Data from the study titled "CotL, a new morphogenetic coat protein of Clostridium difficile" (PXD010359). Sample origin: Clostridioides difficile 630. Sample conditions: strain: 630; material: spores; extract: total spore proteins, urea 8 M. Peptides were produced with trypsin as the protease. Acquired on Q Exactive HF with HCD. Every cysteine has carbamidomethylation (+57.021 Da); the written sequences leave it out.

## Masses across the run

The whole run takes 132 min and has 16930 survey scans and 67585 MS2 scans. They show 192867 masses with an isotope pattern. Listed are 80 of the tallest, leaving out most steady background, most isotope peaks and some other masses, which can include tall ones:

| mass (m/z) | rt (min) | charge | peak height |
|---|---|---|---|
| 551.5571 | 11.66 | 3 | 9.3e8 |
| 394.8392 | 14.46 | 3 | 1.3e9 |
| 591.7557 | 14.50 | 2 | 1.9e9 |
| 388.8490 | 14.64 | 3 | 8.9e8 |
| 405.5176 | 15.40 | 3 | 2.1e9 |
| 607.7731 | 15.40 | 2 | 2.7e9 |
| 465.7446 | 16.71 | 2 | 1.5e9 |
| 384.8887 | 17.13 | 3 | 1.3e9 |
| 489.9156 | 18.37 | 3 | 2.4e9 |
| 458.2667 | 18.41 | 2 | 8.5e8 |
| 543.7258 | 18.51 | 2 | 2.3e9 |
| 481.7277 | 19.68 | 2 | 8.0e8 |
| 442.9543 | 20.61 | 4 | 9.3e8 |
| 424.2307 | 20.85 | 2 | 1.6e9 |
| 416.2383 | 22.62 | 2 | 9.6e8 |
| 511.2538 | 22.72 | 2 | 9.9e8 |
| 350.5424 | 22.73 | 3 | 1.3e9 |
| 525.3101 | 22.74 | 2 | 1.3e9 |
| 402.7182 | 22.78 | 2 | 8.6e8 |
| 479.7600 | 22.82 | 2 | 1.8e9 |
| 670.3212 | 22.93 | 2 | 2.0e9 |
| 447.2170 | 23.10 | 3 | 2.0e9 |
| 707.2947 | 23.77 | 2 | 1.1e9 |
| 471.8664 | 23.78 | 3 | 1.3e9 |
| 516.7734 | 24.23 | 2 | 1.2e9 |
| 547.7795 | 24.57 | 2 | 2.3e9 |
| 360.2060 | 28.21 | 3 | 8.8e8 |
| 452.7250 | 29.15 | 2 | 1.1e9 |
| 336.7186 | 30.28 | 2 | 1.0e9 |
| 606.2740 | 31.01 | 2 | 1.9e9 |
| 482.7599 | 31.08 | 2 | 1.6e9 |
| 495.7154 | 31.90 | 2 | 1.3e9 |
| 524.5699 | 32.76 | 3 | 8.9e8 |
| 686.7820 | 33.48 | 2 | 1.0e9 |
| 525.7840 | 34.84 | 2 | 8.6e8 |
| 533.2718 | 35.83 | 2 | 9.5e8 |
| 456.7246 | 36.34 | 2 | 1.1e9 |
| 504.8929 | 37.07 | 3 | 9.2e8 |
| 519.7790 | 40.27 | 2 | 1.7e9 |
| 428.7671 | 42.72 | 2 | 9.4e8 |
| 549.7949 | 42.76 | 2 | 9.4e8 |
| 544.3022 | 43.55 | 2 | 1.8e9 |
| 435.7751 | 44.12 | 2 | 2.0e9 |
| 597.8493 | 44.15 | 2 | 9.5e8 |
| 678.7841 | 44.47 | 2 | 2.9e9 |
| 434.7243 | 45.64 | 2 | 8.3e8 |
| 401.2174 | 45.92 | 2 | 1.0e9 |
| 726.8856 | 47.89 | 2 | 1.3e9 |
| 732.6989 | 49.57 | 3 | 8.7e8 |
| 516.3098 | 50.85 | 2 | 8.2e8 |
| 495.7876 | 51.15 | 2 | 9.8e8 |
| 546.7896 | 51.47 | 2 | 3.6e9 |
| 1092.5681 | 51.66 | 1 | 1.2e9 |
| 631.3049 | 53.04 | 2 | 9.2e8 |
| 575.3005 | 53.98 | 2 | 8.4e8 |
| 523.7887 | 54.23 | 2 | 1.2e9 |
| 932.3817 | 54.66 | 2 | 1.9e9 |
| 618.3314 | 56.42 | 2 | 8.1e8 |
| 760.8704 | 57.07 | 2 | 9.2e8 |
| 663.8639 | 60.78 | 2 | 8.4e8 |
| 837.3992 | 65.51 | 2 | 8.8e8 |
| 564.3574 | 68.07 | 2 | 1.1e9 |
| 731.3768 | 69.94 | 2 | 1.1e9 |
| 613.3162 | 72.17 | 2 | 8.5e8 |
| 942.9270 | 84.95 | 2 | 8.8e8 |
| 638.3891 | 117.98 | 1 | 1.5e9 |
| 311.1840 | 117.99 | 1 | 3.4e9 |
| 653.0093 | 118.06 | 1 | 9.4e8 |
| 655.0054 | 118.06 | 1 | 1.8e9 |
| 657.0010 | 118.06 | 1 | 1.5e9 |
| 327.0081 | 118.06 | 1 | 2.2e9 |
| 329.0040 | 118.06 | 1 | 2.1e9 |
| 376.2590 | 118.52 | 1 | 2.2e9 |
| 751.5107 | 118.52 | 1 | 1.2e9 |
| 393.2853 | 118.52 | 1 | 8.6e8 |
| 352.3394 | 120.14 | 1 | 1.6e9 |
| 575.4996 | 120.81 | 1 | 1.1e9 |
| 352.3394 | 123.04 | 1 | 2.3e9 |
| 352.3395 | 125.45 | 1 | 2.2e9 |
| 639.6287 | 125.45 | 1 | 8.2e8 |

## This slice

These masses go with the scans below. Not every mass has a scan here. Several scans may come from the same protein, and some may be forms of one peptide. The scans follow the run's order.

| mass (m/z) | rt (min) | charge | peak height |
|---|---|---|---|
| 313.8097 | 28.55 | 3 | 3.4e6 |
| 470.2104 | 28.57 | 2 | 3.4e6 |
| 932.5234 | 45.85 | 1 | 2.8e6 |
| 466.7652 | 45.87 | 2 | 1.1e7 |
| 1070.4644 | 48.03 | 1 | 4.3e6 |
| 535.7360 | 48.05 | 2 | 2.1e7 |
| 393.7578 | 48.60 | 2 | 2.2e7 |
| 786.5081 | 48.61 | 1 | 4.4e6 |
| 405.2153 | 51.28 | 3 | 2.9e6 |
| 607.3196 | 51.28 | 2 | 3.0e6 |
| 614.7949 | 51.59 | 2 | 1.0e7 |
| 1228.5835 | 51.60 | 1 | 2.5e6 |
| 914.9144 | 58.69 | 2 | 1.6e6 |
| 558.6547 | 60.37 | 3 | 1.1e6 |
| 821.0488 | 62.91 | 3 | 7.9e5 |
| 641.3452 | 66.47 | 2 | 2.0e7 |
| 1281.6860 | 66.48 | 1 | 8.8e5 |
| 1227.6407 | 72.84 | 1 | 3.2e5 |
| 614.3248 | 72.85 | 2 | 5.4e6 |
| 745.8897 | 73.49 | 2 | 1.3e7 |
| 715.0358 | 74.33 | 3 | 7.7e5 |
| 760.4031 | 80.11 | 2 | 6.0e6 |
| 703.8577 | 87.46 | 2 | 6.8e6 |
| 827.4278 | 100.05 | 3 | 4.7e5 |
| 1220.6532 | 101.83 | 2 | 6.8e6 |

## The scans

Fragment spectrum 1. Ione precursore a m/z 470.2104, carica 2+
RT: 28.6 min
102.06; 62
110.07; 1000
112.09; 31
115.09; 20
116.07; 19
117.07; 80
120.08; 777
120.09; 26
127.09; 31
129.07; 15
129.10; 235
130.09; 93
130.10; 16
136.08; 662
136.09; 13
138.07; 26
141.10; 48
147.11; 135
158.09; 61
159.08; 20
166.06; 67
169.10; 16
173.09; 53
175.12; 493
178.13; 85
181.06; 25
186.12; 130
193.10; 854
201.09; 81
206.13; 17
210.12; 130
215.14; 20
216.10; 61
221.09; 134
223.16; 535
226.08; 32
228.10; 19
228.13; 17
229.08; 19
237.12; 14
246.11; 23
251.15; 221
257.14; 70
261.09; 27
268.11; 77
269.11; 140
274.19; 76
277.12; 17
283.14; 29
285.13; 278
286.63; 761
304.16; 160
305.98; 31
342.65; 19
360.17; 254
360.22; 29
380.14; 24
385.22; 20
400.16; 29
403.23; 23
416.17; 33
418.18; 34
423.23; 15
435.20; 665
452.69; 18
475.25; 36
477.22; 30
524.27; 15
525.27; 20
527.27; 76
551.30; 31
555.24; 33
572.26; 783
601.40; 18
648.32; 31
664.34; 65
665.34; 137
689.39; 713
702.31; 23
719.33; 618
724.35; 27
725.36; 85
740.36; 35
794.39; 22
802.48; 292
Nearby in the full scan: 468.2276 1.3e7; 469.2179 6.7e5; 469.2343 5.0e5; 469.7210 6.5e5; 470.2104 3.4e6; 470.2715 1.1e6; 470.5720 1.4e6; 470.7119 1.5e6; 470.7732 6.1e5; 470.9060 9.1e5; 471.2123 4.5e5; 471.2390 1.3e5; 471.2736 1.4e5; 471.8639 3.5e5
Assignments: immonium E = 102.06, immonium H = 110.07, immonium R-NH3 = 112.09, immonium F = 120.08, immonium Y = 136.08, y1-NH3 = 158.09, y1 = 175.12, a2 = 193.10, b2 = 221.09, int(FH-CO) = 257.14, int(ME) = 261.09, int(HM) = 269.11, int(FH) = 285.13, y4(2+) = 286.63, y2 = 304.16, y5(2+) = 360.17, int(FHM) = 416.17, y3-NH3 = 418.18, y3 = 435.20, y4-NH3 = 555.24, y4 = 572.26, y5-NH3 = 702.31, y5 = 719.33
Ranking: {"GYFHMER": 0.95}
From: Uncharacterized protein (CD630_27160, Q183F1)

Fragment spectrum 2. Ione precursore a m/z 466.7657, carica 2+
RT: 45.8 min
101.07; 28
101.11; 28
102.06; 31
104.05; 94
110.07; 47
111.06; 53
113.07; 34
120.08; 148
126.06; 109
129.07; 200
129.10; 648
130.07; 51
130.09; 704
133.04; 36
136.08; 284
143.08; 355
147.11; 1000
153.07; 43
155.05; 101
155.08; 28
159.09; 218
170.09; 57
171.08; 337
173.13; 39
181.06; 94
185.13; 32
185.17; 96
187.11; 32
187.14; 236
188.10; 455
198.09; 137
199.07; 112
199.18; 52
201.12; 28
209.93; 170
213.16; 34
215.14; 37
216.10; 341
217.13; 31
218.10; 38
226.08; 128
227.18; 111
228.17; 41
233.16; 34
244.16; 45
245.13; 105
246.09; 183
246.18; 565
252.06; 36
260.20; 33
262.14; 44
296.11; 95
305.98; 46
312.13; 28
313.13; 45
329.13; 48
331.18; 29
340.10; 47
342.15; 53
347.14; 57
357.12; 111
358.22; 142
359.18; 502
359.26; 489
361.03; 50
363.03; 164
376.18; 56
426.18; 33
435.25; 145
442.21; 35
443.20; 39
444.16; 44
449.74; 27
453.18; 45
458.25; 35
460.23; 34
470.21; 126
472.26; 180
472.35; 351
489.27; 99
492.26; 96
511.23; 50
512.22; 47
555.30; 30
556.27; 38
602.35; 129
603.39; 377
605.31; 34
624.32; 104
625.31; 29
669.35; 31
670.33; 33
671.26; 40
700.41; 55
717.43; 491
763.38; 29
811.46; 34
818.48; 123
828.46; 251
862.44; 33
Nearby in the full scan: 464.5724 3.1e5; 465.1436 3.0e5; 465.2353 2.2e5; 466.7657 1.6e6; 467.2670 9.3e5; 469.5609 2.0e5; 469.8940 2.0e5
Assignments: immonium K = 101.11, immonium M = 104.05, y1-H2O = 129.10, y1-NH3 = 130.09, y1 = 147.11, int(LV-CO) = 185.17, a2 = 188.10, b2-H2O = 198.09, b2-NH3 = 199.07, int(LL-CO) = 199.18, int(LV) = 213.16, b2 = 216.10, int(ML-CO) = 217.13, int(NM-CO) = 218.10, int(LL) = 227.18, y2-H2O = 228.17, int(ML) = 245.13, int(NM) = 246.09, y2 = 246.18, b3-H2O = 312.13, int(TNM-H2O) = 329.13, int(TNM) = 347.14, int(MLL) = 358.22, int(NML) = 359.18, y3 = 359.26, b4-NH3 = 444.16, precursor-NH3(2+) = 458.25, int(NMLL) = 472.26, y4 = 472.35, y5 = 603.39, b6-NH3 = 670.33, y6-NH3 = 700.41, y6 = 717.43, y7 = 818.48
Ranking: {"NTNMLLVK": 0.99}
From: Uncharacterized protein (CD630_27160, Q183F1)

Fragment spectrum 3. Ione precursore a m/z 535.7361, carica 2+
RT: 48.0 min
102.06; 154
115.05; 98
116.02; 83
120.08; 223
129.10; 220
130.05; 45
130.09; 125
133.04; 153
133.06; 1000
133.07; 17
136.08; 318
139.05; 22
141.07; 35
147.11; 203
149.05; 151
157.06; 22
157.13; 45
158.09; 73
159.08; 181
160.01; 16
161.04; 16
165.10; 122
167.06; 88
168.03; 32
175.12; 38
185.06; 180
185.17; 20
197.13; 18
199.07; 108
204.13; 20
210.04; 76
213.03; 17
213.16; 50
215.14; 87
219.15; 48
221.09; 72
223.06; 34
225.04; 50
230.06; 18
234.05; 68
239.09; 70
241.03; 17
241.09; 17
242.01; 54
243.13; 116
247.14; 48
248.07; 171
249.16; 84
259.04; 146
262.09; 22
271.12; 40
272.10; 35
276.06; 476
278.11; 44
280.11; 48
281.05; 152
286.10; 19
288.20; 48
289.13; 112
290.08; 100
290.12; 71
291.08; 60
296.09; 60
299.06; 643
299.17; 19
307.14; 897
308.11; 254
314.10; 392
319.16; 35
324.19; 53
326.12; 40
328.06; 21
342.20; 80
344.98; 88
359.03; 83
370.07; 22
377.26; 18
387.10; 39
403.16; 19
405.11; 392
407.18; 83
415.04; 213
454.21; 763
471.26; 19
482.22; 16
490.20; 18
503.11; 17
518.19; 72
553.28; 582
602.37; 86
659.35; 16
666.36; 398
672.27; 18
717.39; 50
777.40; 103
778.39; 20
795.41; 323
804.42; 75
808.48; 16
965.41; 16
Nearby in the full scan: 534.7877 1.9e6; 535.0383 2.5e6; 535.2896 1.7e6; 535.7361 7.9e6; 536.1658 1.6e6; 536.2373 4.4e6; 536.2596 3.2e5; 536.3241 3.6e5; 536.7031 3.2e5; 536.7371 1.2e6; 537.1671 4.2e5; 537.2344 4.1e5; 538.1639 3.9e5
Assignments: immonium E = 102.06, immonium F = 120.08, y1-H2O = 129.10, y1-NH3 = 130.09, immonium C(cam) = 133.04, y1 = 147.11, a2 = 248.07, b2 = 276.06, y2-H2O = 289.13, y2-NH3 = 290.12, y2 = 307.14, int(EIV-H2O) = 324.19, int(EIV) = 342.20, b3-H2O = 387.10, int(CEI) = 403.16, b3 = 405.11, int(VFC) = 407.18, y3 = 454.21, a4 = 490.20, b4 = 518.19, y4 = 553.28, y5 = 666.36, y6-H2O = 777.40, y6 = 795.41
Ranking: {"DCEIVFCK": 0.99}
From: Uncharacterized protein (CD630_27160, Q183F1)

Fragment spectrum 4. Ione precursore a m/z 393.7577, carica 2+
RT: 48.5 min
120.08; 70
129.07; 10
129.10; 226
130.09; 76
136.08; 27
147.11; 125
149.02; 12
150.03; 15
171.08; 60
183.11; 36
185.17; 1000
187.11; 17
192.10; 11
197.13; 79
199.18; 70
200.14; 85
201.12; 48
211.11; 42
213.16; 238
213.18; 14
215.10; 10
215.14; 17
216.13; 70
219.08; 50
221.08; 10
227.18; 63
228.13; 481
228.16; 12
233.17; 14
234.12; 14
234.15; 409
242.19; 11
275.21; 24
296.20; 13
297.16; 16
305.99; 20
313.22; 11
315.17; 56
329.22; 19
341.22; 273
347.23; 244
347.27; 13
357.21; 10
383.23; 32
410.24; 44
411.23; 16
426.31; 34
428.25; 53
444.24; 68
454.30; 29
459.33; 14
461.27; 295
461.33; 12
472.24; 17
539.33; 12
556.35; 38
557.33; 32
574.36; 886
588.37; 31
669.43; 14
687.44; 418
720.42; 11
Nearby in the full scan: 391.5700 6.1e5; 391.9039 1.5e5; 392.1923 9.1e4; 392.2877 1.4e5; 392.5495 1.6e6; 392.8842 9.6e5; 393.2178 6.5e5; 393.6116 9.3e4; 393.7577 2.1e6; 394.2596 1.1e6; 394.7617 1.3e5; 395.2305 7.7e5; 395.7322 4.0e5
Assignments: y1-H2O = 129.10, y1-NH3 = 130.09, y1 = 147.11, int(LS-H2O) = 183.11, a2 = 185.17, int(LL-CO) = 199.18, int(LN-CO) = 200.14, int(LS) = 201.12, b2 = 213.16, y2-H2O = 216.13, int(LL) = 227.18, int(LN) = 228.13, y2 = 234.15, int(NLS-H2O) = 297.16, int(NLS) = 315.17, y3-H2O = 329.22, int(LLN) = 341.22, y3 = 347.23, int(LNLS) = 428.25, y4-NH3 = 444.24, int(LLNL) = 454.30, y4 = 461.27, y5-H2O = 556.35, y5-NH3 = 557.33, y5 = 574.36, y6-H2O = 669.43, y6 = 687.44
Ranking: {"VLLNLSK": 0.90, "VILNLSK": 0.10}
The sequence fits with Ile and with Leu.
From: Uncharacterized protein (CD630_27160, Q183F1)

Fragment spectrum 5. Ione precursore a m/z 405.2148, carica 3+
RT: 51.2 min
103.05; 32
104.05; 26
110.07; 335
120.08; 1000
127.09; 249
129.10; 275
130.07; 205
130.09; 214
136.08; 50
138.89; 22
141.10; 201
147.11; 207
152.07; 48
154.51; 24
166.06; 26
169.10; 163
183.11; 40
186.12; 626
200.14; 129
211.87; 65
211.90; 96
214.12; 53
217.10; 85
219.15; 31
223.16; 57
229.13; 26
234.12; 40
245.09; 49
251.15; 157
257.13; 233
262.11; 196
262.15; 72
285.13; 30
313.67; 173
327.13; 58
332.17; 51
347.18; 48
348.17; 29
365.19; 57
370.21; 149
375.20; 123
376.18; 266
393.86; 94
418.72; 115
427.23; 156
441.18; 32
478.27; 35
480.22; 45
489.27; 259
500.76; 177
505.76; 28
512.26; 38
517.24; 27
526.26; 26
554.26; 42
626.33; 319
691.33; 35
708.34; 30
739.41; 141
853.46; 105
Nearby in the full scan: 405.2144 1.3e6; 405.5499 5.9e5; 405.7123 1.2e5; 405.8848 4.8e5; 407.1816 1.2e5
Assignments: immonium H = 110.07, immonium F = 120.08, y1-H2O = 129.10, y1-NH3 = 130.09, y1 = 147.11, a2 = 186.12, b2 = 214.12, int(LH-CO) = 223.16, int(LH) = 251.15, y5(2+) = 313.67, int(NLH) = 365.19, y6(2+) = 370.21, int(FNL) = 375.20, y3 = 376.18, y7-NH3(2+) = 418.72, y7(2+) = 427.23, int(NLHI) = 478.27, int(HIND) = 480.22, y4 = 489.27, y8(2+) = 500.76, int(FNLH) = 512.26, y5 = 626.33, b6-NH3 = 708.34, y6 = 739.41, y7 = 853.46
Ranking: {"NVFNLHINDK": 0.99}
From: Uncharacterized protein (CD630_27160, Q183F1)

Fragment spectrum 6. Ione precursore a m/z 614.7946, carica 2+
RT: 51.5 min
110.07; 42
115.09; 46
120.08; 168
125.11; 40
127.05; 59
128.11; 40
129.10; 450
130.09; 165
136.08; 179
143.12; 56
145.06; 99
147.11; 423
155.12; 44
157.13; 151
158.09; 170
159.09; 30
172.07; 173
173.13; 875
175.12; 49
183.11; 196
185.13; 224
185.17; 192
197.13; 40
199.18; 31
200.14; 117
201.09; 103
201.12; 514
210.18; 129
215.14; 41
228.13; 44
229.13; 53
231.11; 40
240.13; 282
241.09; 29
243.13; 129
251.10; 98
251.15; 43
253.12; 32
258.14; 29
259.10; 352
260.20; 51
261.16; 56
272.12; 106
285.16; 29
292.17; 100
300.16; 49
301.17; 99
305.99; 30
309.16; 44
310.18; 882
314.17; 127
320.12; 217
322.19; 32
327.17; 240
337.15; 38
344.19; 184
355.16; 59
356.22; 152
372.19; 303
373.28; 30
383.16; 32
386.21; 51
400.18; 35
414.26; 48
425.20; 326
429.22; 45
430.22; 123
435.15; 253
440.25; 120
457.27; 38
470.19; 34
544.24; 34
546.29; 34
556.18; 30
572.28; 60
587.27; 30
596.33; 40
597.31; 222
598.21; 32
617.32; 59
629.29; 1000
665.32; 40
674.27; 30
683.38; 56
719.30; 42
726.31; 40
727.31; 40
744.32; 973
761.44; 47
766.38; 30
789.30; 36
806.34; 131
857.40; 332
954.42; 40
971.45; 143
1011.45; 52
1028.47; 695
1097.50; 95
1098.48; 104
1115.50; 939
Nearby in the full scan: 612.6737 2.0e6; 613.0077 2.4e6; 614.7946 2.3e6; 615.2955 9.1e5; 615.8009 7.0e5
Assignments: immonium F = 120.08, int(SG-H2O) = 127.05, y1-H2O = 129.10, y1-NH3 = 130.09, immonium Y = 136.08, int(SG) = 145.06, y1 = 147.11, int(GN) = 172.07, a2 = 173.13, b2-H2O = 183.11, int(NI-CO) = 200.14, b2 = 201.12, int(NI) = 228.13, b3-H2O = 240.13, int(SGN-H2O) = 241.09, b3 = 258.14, int(SGN) = 259.10, int(GNI) = 285.16, y2-H2O = 292.17, y2 = 310.18, int(DGF) = 320.12, a4 = 344.19, b4-NH3 = 355.16, b4 = 372.19, int(GNID) = 400.18, y3 = 425.20, int(DGFD) = 435.15, y4 = 572.28, y5 = 629.29, y6-H2O = 726.31, y6 = 744.32, y7 = 857.40, y8-NH3 = 954.42, y8 = 971.45, y9 = 1028.47, y10-H2O = 1097.50, y10-NH3 = 1098.48, y10 = 1115.50
Ranking: {"ISGNIDGFDYK": 0.99}
From: Uncharacterized protein (CD630_27160, Q183F1)

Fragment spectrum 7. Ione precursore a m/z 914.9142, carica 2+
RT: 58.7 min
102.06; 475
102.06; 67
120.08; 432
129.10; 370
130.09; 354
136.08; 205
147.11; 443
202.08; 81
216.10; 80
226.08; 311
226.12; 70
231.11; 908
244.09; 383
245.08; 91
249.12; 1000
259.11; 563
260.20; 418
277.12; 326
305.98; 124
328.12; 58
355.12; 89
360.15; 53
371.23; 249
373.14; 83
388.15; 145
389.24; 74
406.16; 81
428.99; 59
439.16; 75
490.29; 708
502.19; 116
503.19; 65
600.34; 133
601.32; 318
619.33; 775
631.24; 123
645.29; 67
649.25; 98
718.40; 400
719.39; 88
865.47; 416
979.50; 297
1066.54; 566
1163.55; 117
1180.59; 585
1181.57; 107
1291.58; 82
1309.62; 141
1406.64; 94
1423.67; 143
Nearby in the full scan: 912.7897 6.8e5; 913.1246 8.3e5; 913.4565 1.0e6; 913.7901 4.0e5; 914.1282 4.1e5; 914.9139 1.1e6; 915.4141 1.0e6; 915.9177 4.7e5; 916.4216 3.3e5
Assignments: a1 = 102.06, immonium F = 120.08, y1-H2O = 129.10, y1-NH3 = 130.09, y1 = 147.11, int(NS) = 202.08, int(EN-CO) = 216.10, int(EN-H2O) = 226.08, int(EN) = 244.09, a2 = 249.12, b2-H2O = 259.11, y2 = 260.20, b2 = 277.12, int(ENE-H2O) = 355.12, y3-H2O = 371.23, int(ENE) = 373.14, b3-H2O = 388.15, y3 = 389.24, b3 = 406.16, y4 = 490.29, b4-H2O = 502.19, b4-NH3 = 503.19, y5-H2O = 601.32, y5 = 619.33, b5-H2O = 631.24, b5 = 649.25, y6 = 718.40, y7 = 865.47, y8 = 979.50, y9 = 1066.54, y10-NH3 = 1163.55, y10 = 1180.59, y11 = 1309.62, y12-NH3 = 1406.64, y12 = 1423.67
Ranking: {"EFENENSNFVETEIK": 0.99}
From: Uncharacterized protein (CD630_27160, Q183F1)

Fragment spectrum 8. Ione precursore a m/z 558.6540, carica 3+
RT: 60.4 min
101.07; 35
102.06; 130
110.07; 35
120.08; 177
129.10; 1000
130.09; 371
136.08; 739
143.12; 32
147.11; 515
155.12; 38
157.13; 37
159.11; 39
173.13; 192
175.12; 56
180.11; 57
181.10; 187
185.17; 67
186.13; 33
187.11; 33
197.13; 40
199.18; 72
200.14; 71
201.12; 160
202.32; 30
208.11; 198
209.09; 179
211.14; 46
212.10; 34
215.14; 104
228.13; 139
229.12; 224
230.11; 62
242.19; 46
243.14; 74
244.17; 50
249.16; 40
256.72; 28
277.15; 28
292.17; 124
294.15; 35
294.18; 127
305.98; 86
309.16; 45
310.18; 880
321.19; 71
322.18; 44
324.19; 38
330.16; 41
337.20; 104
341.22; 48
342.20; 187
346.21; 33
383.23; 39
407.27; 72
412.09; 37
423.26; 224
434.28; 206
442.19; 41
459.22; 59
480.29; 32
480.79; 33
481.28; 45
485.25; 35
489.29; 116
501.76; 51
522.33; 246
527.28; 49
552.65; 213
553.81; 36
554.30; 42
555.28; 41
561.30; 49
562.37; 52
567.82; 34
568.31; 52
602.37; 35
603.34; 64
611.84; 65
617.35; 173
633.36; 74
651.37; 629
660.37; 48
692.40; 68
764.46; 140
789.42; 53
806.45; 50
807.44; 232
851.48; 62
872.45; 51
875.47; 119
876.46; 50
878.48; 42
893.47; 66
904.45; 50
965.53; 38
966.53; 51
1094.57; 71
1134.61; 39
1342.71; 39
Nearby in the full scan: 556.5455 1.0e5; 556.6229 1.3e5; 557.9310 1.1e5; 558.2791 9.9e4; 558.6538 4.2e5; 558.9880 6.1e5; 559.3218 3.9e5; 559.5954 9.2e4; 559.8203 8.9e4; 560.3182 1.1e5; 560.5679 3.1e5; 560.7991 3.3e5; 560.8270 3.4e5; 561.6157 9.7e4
Assignments: a1 = 101.07, immonium E = 102.06, y1-H2O = 129.10, y1-NH3 = 130.09, immonium Y = 136.08, y1 = 147.11, int(SI-CO) = 173.13, int(SI) = 201.12, b2-H2O = 208.11, b2-NH3 = 209.09, int(PL) = 211.14, int(IE-CO) = 215.14, int(EV) = 229.12, int(LK) = 242.19, int(IE) = 243.14, int(IY-CO) = 249.16, int(IY) = 277.15, y2-H2O = 292.17, y2 = 310.18, b3-H2O = 321.19, b3-NH3 = 322.18, int(IEV-H2O) = 324.19, int(SIE) = 330.16, int(IEV) = 342.20, b6-H2O(2+) = 346.21, y3 = 423.26, b4-H2O = 434.28, int(KENS) = 459.22, y4 = 522.33, precursor-H2O(3+) = 552.65, b5-H2O = 562.37, b10-H2O(2+) = 567.82, y10(2+) = 611.84, b11-H2O(2+) = 617.35, y5-H2O = 633.36, y5 = 651.37, b6-NH3 = 692.40, y6 = 764.46, b7-NH3 = 806.45, y7 = 851.48, b8-NH3 = 893.47, y8 = 965.53, y9 = 1094.57, b10-H2O = 1134.61
Ranking: {"QPLLKENSIEVIYK": 0.99}
From: Uncharacterized protein (CD630_27160, Q183F1)

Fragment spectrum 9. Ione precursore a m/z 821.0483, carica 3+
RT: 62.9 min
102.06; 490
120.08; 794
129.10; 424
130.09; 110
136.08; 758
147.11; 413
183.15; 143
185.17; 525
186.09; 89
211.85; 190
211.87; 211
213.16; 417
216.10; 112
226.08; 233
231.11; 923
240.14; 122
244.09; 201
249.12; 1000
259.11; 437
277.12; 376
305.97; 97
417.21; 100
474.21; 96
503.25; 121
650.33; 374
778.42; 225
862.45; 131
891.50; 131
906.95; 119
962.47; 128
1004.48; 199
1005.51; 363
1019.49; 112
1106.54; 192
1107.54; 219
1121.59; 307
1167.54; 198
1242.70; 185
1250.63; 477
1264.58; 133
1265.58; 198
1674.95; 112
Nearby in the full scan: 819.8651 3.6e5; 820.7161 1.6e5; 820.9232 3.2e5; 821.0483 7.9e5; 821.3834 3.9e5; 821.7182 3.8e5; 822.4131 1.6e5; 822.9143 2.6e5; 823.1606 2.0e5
Assignments: a1 = 102.06, immonium F = 120.08, y1-H2O = 129.10, y1-NH3 = 130.09, y1 = 147.11, int(EN-CO) = 216.10, int(EN-H2O) = 226.08, int(EN) = 244.09, a2 = 249.12, b2-H2O = 259.11, b2 = 277.12, y4 = 503.25, y5 = 650.33, y6 = 778.42, y7 = 891.50, y16-NH3(2+) = 962.47, y17-NH3(2+) = 1019.49, y9 = 1121.59, y10 = 1250.63
Ranking: {"EFENENSNFVETEIKFNNQK isolated at M+1": 0.80, "EFENENSN(deam)FVETEIKFNNQK": 0.05}
The extra dalton could be deamidation or an isotope peak.
From: Uncharacterized protein (CD630_27160, Q183F1)

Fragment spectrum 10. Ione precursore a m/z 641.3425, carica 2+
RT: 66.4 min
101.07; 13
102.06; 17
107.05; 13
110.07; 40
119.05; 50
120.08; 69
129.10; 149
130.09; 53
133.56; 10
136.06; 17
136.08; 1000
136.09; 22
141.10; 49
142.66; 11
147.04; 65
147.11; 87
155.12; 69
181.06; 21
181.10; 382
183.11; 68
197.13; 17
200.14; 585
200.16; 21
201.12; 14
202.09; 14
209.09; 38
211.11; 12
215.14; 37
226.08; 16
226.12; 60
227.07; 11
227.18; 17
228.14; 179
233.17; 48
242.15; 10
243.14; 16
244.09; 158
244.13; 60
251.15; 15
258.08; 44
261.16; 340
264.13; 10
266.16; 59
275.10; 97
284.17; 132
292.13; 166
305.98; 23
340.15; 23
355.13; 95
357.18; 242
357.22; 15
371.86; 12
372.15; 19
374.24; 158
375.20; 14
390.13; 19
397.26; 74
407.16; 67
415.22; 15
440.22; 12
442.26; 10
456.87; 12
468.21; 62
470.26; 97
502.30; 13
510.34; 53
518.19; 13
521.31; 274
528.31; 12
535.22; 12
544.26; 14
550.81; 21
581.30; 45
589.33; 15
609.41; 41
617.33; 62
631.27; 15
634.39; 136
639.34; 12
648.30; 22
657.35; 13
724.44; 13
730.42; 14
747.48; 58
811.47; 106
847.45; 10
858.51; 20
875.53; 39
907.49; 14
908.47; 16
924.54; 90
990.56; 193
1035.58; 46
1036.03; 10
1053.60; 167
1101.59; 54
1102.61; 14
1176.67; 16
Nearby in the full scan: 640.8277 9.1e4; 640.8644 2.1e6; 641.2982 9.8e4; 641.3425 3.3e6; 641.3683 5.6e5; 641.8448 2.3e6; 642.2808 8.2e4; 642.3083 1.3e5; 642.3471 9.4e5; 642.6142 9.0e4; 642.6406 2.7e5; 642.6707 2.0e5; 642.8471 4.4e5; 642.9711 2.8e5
Assignments: immonium Q = 101.07, immonium F = 120.08, y1-H2O = 129.10, y1-NH3 = 130.09, immonium Y = 136.08, y1 = 147.11, int(LI) = 227.18, int(QL) = 242.15, int(QD) = 244.09, y2-NH3 = 244.13, y2 = 261.16, a2 = 264.13, b2-NH3 = 275.10, b2 = 292.13, y3-NH3 = 357.22, int(QDQ) = 372.15, y3 = 374.24, int(FIN) = 375.20, b3-NH3 = 390.13, b3 = 407.16, int(QLIF) = 502.30, b4-NH3 = 518.19, y4 = 521.31, b4 = 535.22, y9-H2O(2+) = 550.81, b5-NH3 = 631.27, y5 = 634.39, b5 = 648.30, y6 = 747.48, y7-NH3 = 858.51, y7 = 875.53, y8 = 990.56, y9-NH3 = 1101.59
Ranking: {"YQDQLIFINK": 0.99}
From: Uncharacterized protein (CD630_27160, Q183F1)
Probable co-eluting peptide: NIELSDVILHK (2+, m/z 640.86): b2 = 228.14, y2 = 284.17, b3 = 357.18, y3 = 397.26, b4 = 470.26, y4 = 510.34, y5 = 609.41, y6 = 724.44, y7 = 811.47, y9 = 1053.60

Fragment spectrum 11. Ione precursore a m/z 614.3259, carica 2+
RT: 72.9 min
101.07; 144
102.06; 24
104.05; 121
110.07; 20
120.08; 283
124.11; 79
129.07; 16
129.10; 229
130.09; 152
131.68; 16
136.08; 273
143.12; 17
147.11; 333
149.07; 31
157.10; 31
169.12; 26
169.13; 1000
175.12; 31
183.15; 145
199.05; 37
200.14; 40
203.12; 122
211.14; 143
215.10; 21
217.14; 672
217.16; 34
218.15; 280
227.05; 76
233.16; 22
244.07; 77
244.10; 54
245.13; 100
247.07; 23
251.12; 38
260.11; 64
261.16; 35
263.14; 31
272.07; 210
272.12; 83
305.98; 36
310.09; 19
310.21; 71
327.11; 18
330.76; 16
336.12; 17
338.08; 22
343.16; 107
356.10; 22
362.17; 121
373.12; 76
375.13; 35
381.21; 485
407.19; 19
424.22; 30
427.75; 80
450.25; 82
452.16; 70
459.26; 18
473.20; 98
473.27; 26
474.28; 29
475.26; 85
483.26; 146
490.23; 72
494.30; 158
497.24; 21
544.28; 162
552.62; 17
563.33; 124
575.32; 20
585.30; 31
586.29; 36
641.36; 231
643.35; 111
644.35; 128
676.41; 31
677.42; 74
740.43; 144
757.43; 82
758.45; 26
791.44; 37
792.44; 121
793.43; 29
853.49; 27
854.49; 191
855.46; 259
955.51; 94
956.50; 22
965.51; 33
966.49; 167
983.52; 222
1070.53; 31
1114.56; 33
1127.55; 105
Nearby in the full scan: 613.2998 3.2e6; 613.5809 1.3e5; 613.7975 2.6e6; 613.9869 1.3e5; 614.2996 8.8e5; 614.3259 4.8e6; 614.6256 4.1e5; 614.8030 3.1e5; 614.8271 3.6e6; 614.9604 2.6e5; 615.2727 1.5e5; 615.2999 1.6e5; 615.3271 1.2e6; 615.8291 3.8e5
Assignments: immonium Q = 101.07, immonium M = 104.05, immonium F = 120.08, y1-H2O = 129.10, y1-NH3 = 130.09, immonium Y = 136.08, y1 = 147.11, y2-H2O = 200.14, int(DV) = 215.10, a2 = 217.14, y2 = 218.15, int(FI-CO) = 233.16, int(QD) = 244.10, b2 = 245.13, int(MQ) = 260.11, int(FI) = 261.16, int(QDV) = 343.16, int(DVF) = 362.17, int(MQD) = 375.13, y3 = 381.21, int(FIY) = 424.22, int(DVFI) = 475.26, y8-H2O(2+) = 483.26, int(QDVF) = 490.23, y4 = 494.30, y5 = 641.36, y6 = 740.43, y7 = 855.46, y8-H2O = 965.51, y8-NH3 = 966.49, y8 = 983.52, y9 = 1114.56
Ranking: {"LMQDVFIYAK": 0.99}
From: Uncharacterized protein (CD630_27160, Q183F1)
Probable co-eluting peptide: VGDYDIIFAGR (2+, m/z 613.31): b2 = 157.10, y1 = 175.12, b3 = 272.12, y4 = 450.25, y5 = 563.33, y6 = 676.41

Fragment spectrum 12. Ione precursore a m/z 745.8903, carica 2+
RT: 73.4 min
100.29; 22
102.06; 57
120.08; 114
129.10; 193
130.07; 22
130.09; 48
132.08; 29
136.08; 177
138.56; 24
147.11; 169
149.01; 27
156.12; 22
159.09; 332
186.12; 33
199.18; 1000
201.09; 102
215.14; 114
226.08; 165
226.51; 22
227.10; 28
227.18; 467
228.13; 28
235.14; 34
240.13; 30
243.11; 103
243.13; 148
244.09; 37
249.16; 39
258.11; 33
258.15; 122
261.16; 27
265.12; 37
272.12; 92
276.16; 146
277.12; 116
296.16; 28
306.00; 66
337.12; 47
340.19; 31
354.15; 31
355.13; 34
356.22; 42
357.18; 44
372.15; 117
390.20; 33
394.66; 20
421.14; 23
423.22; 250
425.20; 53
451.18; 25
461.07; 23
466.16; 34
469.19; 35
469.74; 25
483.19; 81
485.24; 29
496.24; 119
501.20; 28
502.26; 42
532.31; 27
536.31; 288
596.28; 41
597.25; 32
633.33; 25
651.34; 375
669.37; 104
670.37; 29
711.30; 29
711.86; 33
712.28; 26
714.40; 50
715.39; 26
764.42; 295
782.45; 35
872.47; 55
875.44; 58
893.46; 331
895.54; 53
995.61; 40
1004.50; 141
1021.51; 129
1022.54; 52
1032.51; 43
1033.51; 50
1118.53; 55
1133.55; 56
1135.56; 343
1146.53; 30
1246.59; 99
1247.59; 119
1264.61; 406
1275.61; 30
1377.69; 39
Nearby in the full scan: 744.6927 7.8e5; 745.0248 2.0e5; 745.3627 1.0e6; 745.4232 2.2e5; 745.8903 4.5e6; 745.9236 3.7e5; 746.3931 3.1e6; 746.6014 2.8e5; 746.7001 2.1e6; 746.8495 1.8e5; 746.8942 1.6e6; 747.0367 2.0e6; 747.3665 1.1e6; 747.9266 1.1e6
Assignments: immonium E = 102.06, immonium F = 120.08, y1-H2O = 129.10, y1-NH3 = 130.09, y1 = 147.11, a2 = 199.18, int(LE-CO) = 215.14, int(EN-H2O) = 226.08, b2 = 227.18, int(NQ) = 243.11, int(LE) = 243.13, int(EN) = 244.09, int(QE) = 258.11, y2-H2O = 258.15, int(LF) = 261.16, y2 = 276.16, int(FE) = 277.12, b3 = 356.22, int(LEN) = 357.18, int(ENQ) = 372.15, int(LFE) = 390.20, y3 = 423.22, int(LENQ) = 485.24, y8-H2O(2+) = 502.26, y4 = 536.31, y5-H2O = 633.33, y5 = 651.34, y6 = 764.42, y7 = 893.46, y8-NH3 = 1004.50, y8 = 1021.51, y9-NH3 = 1118.53, y9 = 1135.56, y10-H2O = 1246.59, y10-H2O 13C = 1247.59, y10 = 1264.61, y11 = 1377.69
Ranking: {"ILENQEIDLFEK": 0.99}
From: Uncharacterized protein (CD630_27160, Q183F1)

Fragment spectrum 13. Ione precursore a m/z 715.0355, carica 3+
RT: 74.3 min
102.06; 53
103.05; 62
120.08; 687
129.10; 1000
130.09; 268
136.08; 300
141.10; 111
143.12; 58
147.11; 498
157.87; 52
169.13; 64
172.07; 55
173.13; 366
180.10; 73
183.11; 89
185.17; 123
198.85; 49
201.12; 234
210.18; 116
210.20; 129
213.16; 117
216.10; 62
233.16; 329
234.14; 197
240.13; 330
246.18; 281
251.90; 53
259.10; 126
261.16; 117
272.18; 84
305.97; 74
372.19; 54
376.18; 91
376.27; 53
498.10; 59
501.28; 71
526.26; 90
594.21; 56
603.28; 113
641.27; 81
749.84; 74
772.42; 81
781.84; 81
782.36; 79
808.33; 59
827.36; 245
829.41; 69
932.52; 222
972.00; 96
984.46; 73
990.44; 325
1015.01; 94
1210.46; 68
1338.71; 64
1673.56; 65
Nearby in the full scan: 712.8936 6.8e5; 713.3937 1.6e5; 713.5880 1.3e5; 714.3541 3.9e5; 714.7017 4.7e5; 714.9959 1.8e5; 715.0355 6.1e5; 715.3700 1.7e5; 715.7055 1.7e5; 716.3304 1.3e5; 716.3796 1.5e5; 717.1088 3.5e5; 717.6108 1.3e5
Assignments: immonium F = 120.08, y1-H2O = 129.10, y1-NH3 = 130.09, immonium Y = 136.08, y1 = 147.11, int(GN) = 172.07, a2 = 173.13, b2-H2O = 183.11, int(LV-CO) = 185.17, b2 = 201.12, int(LV) = 213.16, int(NT) = 216.10, b3-H2O = 240.13, y2 = 246.18, int(SGN) = 259.10, b4 = 372.19, b15-NH3(2+) = 827.36, y14(2+) = 829.41, y8 = 932.52, y18(2+) = 1015.01, y11 = 1338.71
Ranking: {"ISGNIDGFDYKNTNMLLVK isolated at M+1": 0.90}
From: Uncharacterized protein (CD630_27160, Q183F1)

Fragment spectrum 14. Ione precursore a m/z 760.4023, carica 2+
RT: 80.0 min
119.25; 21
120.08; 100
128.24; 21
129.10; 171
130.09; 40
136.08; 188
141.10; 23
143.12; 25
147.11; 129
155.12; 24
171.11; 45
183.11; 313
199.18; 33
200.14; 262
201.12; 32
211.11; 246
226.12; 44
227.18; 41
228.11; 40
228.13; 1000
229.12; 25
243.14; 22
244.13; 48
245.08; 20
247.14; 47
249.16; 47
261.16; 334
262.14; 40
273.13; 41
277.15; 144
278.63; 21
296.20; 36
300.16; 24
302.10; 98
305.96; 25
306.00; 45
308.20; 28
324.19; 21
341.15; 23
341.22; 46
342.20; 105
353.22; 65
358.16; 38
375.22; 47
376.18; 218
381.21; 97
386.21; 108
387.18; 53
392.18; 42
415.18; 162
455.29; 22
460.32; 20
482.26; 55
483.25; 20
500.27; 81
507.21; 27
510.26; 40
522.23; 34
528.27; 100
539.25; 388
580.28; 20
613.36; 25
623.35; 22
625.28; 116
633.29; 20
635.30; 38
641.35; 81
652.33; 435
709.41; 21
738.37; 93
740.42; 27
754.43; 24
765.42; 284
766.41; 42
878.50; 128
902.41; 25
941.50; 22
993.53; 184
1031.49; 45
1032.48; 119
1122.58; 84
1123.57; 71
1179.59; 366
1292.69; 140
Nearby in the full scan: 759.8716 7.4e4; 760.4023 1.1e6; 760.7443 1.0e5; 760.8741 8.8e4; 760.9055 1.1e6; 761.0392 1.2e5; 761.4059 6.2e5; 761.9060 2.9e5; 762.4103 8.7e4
Assignments: y1-H2O = 129.10, y1-NH3 = 130.09, immonium Y = 136.08, int(LG-CO) = 143.12, y1 = 147.11, int(LG) = 171.11, int(II-CO) = 199.18, a2 = 200.14, int(DI-CO) = 201.12, b2-NH3 = 211.11, int(II) = 227.18, b2 = 228.13, int(DI) = 229.12, y2-H2O = 243.14, y2-NH3 = 244.13, int(ED) = 245.08, int(LY-CO) = 249.16, y2 = 261.16, int(LY) = 277.15, int(LGE) = 300.16, int(GED) = 302.10, b3-NH3 = 324.19, b3 = 341.22, int(DII) = 342.20, int(EDI) = 358.16, y3 = 376.18, b4-NH3 = 381.21, int(LYD) = 392.18, int(LGED) = 415.18, b5-NH3 = 510.26, y4-NH3 = 522.23, y4 = 539.25, b6-NH3 = 625.28, y5-NH3 = 635.30, y5 = 652.33, b7-NH3 = 738.37, y6 = 765.42, y7 = 878.50, y8 = 993.53, y9 = 1122.58, y10 = 1179.59, y11 = 1292.69
Ranking: {"LNLGEDIILYDNK": 0.50, "LNLGEDIIIYDNK": 0.50}
The sequence fits with Ile and with Leu.
From: Uncharacterized protein (CD630_27160, Q183F1)

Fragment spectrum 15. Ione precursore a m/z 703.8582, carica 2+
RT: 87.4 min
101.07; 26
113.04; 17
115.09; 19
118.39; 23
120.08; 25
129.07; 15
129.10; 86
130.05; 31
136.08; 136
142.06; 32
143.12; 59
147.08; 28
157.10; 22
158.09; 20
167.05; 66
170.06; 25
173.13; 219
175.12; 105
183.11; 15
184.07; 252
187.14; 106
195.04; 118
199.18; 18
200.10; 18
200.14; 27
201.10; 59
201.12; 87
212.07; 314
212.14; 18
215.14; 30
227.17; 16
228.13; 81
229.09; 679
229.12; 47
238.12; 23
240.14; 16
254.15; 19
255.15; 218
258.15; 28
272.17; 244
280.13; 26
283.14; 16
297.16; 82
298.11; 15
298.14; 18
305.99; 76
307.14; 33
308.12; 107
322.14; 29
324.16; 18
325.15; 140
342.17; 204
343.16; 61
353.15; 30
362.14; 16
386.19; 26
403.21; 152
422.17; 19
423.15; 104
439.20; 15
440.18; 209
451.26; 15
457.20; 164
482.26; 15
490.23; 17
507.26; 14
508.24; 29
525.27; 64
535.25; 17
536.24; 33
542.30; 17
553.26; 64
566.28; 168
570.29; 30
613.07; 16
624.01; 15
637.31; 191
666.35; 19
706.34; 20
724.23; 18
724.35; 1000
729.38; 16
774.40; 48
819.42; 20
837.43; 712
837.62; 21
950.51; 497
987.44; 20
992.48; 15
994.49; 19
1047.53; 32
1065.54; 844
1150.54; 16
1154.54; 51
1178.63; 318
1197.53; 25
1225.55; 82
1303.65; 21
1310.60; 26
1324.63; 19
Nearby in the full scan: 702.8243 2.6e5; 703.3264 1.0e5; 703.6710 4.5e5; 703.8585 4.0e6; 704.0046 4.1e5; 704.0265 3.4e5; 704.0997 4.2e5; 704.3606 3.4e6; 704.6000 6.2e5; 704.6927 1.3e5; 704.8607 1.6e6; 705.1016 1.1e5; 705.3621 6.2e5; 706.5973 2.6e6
Assignments: immonium Y = 136.08, y1-NH3 = 158.09, int(LS-CO) = 173.13, y1 = 175.12, int(LS-H2O) = 183.11, int(LL-CO) = 199.18, int(NL-CO) = 200.14, a2 = 201.10, int(LS) = 201.12, b2-NH3 = 212.07, int(LL) = 227.17, int(NL) = 228.13, b2 = 229.09, int(LD) = 229.12, y2-NH3 = 255.15, y2 = 272.17, int(SAY) = 322.14, b3-H2O = 324.16, b3-NH3 = 325.15, b3 = 342.17, int(NLD) = 343.16, y3-NH3 = 386.19, y3 = 403.21, b4-NH3 = 440.18, b4 = 457.20, a5 = 542.30, b5-NH3 = 553.26, y4 = 566.28, b5 = 570.29, y5 = 637.31, b6-NH3 = 666.35, y6 = 724.35, y7-H2O = 819.42, y7 = 837.43, y8 = 950.51, y9-H2O = 1047.53, y9 = 1065.54, y10 = 1178.63
Ranking: {"NNLDLLSAYMPR": 0.99}
From: Uncharacterized protein (CD630_27160, Q183F1)

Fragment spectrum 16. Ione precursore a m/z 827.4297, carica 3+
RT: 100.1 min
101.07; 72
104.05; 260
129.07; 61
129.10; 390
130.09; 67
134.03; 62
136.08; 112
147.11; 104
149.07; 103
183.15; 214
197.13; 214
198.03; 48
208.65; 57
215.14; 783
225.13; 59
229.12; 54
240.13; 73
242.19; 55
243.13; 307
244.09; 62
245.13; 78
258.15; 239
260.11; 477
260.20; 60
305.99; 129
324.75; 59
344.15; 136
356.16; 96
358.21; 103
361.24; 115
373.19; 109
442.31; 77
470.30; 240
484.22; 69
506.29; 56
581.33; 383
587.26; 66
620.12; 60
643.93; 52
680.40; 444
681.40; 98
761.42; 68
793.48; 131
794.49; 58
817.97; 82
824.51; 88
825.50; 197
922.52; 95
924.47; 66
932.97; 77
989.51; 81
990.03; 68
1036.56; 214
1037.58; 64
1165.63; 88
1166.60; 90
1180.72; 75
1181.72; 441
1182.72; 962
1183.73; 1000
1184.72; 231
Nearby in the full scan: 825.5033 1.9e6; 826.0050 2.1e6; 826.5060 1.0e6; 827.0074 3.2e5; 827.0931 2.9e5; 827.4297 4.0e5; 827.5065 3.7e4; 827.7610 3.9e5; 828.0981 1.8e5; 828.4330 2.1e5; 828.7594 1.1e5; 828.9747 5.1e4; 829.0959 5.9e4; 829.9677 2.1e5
Assignments: immonium Q = 101.07, immonium M = 104.05, y1-H2O = 129.10, y1-NH3 = 130.09, immonium Y = 136.08, y1 = 147.11, a2 = 215.14, b2-H2O = 225.13, y2-H2O = 242.19, b2 = 243.13, y2 = 260.20, int(IDD) = 344.15, b3-H2O = 356.16, y3 = 361.24, int(LKDI) = 470.30, b4-H2O = 484.22, y4-H2O = 506.29, y5 = 581.33, y6 = 680.40, y13(2+) = 761.42, y7 = 793.48, y14(2+) = 817.97, y8 = 922.52, y16-NH3(2+) = 924.47, y16(2+) = 932.97, y17(2+) = 989.51, y9 = 1036.56, y10 = 1165.63, y20-H2O(2+) = 1166.60
Ranking: {"EIMQIDDLKDIENEIVGYTLK isolated at M+1": 0.99}
From: Uncharacterized protein (CD630_27160, Q183F1)

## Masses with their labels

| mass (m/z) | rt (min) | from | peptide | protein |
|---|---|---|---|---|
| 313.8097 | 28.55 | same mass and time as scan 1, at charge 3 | GYFHMER | Uncharacterized protein (Q183F1) |
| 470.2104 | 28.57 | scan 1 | GYFHMER | Uncharacterized protein (Q183F1) |
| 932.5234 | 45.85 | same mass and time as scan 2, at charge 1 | NTNMLLVK | Uncharacterized protein (Q183F1) |
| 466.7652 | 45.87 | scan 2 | NTNMLLVK | Uncharacterized protein (Q183F1) |
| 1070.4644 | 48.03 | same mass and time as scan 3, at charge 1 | DCEIVFCK | Uncharacterized protein (Q183F1) |
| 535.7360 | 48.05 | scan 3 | DCEIVFCK | Uncharacterized protein (Q183F1) |
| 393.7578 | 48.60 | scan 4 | VLLNLSK | Uncharacterized protein (Q183F1) |
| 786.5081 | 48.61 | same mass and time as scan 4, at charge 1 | VLLNLSK | Uncharacterized protein (Q183F1) |
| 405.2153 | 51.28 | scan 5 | NVFNLHINDK | Uncharacterized protein (Q183F1) |
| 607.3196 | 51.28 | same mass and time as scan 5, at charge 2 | NVFNLHINDK | Uncharacterized protein (Q183F1) |
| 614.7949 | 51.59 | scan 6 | ISGNIDGFDYK | Uncharacterized protein (Q183F1) |
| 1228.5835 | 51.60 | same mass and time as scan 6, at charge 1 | ISGNIDGFDYK | Uncharacterized protein (Q183F1) |
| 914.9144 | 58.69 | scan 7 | EFENENSNFVETEIK | Uncharacterized protein (Q183F1) |
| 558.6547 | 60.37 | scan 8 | QPLLKENSIEVIYK | Uncharacterized protein (Q183F1) |
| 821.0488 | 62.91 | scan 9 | EFENENSNFVETEIKFNNQK isolated at M+1 (uncertain) | Uncharacterized protein (Q183F1) |
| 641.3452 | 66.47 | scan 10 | YQDQLIFINK | Uncharacterized protein (Q183F1) |
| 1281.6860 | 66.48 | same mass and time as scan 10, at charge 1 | YQDQLIFINK | Uncharacterized protein (Q183F1) |
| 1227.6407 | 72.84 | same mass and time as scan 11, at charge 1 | LMQDVFIYAK | Uncharacterized protein (Q183F1) |
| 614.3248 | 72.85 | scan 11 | LMQDVFIYAK | Uncharacterized protein (Q183F1) |
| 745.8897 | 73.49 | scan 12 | ILENQEIDLFEK | Uncharacterized protein (Q183F1) |
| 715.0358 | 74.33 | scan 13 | ISGNIDGFDYKNTNMLLVK isolated at M+1 | Uncharacterized protein (Q183F1) |
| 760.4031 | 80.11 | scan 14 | LNLGEDIILYDNK (I or L uncertain) | Uncharacterized protein (Q183F1) |
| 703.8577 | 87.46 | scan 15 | NNLDLLSAYMPR | Uncharacterized protein (Q183F1) |
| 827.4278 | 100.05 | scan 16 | EIMQIDDLKDIENEIVGYTLK isolated at M+1 | Uncharacterized protein (Q183F1) |
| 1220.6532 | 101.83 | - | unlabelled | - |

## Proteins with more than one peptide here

- Scans 1, 2, 3, 4, 5, 6, 7, 8, 9, 10, 11, 12, 13, 14, 15 and 16: 16 peptides of Uncharacterized protein (CD630_27160, Q183F1). These scans cover residues 178-184, 223-259, 276-298, 301-321, 360-386, 392-415 and 469-492 of its 663 residues.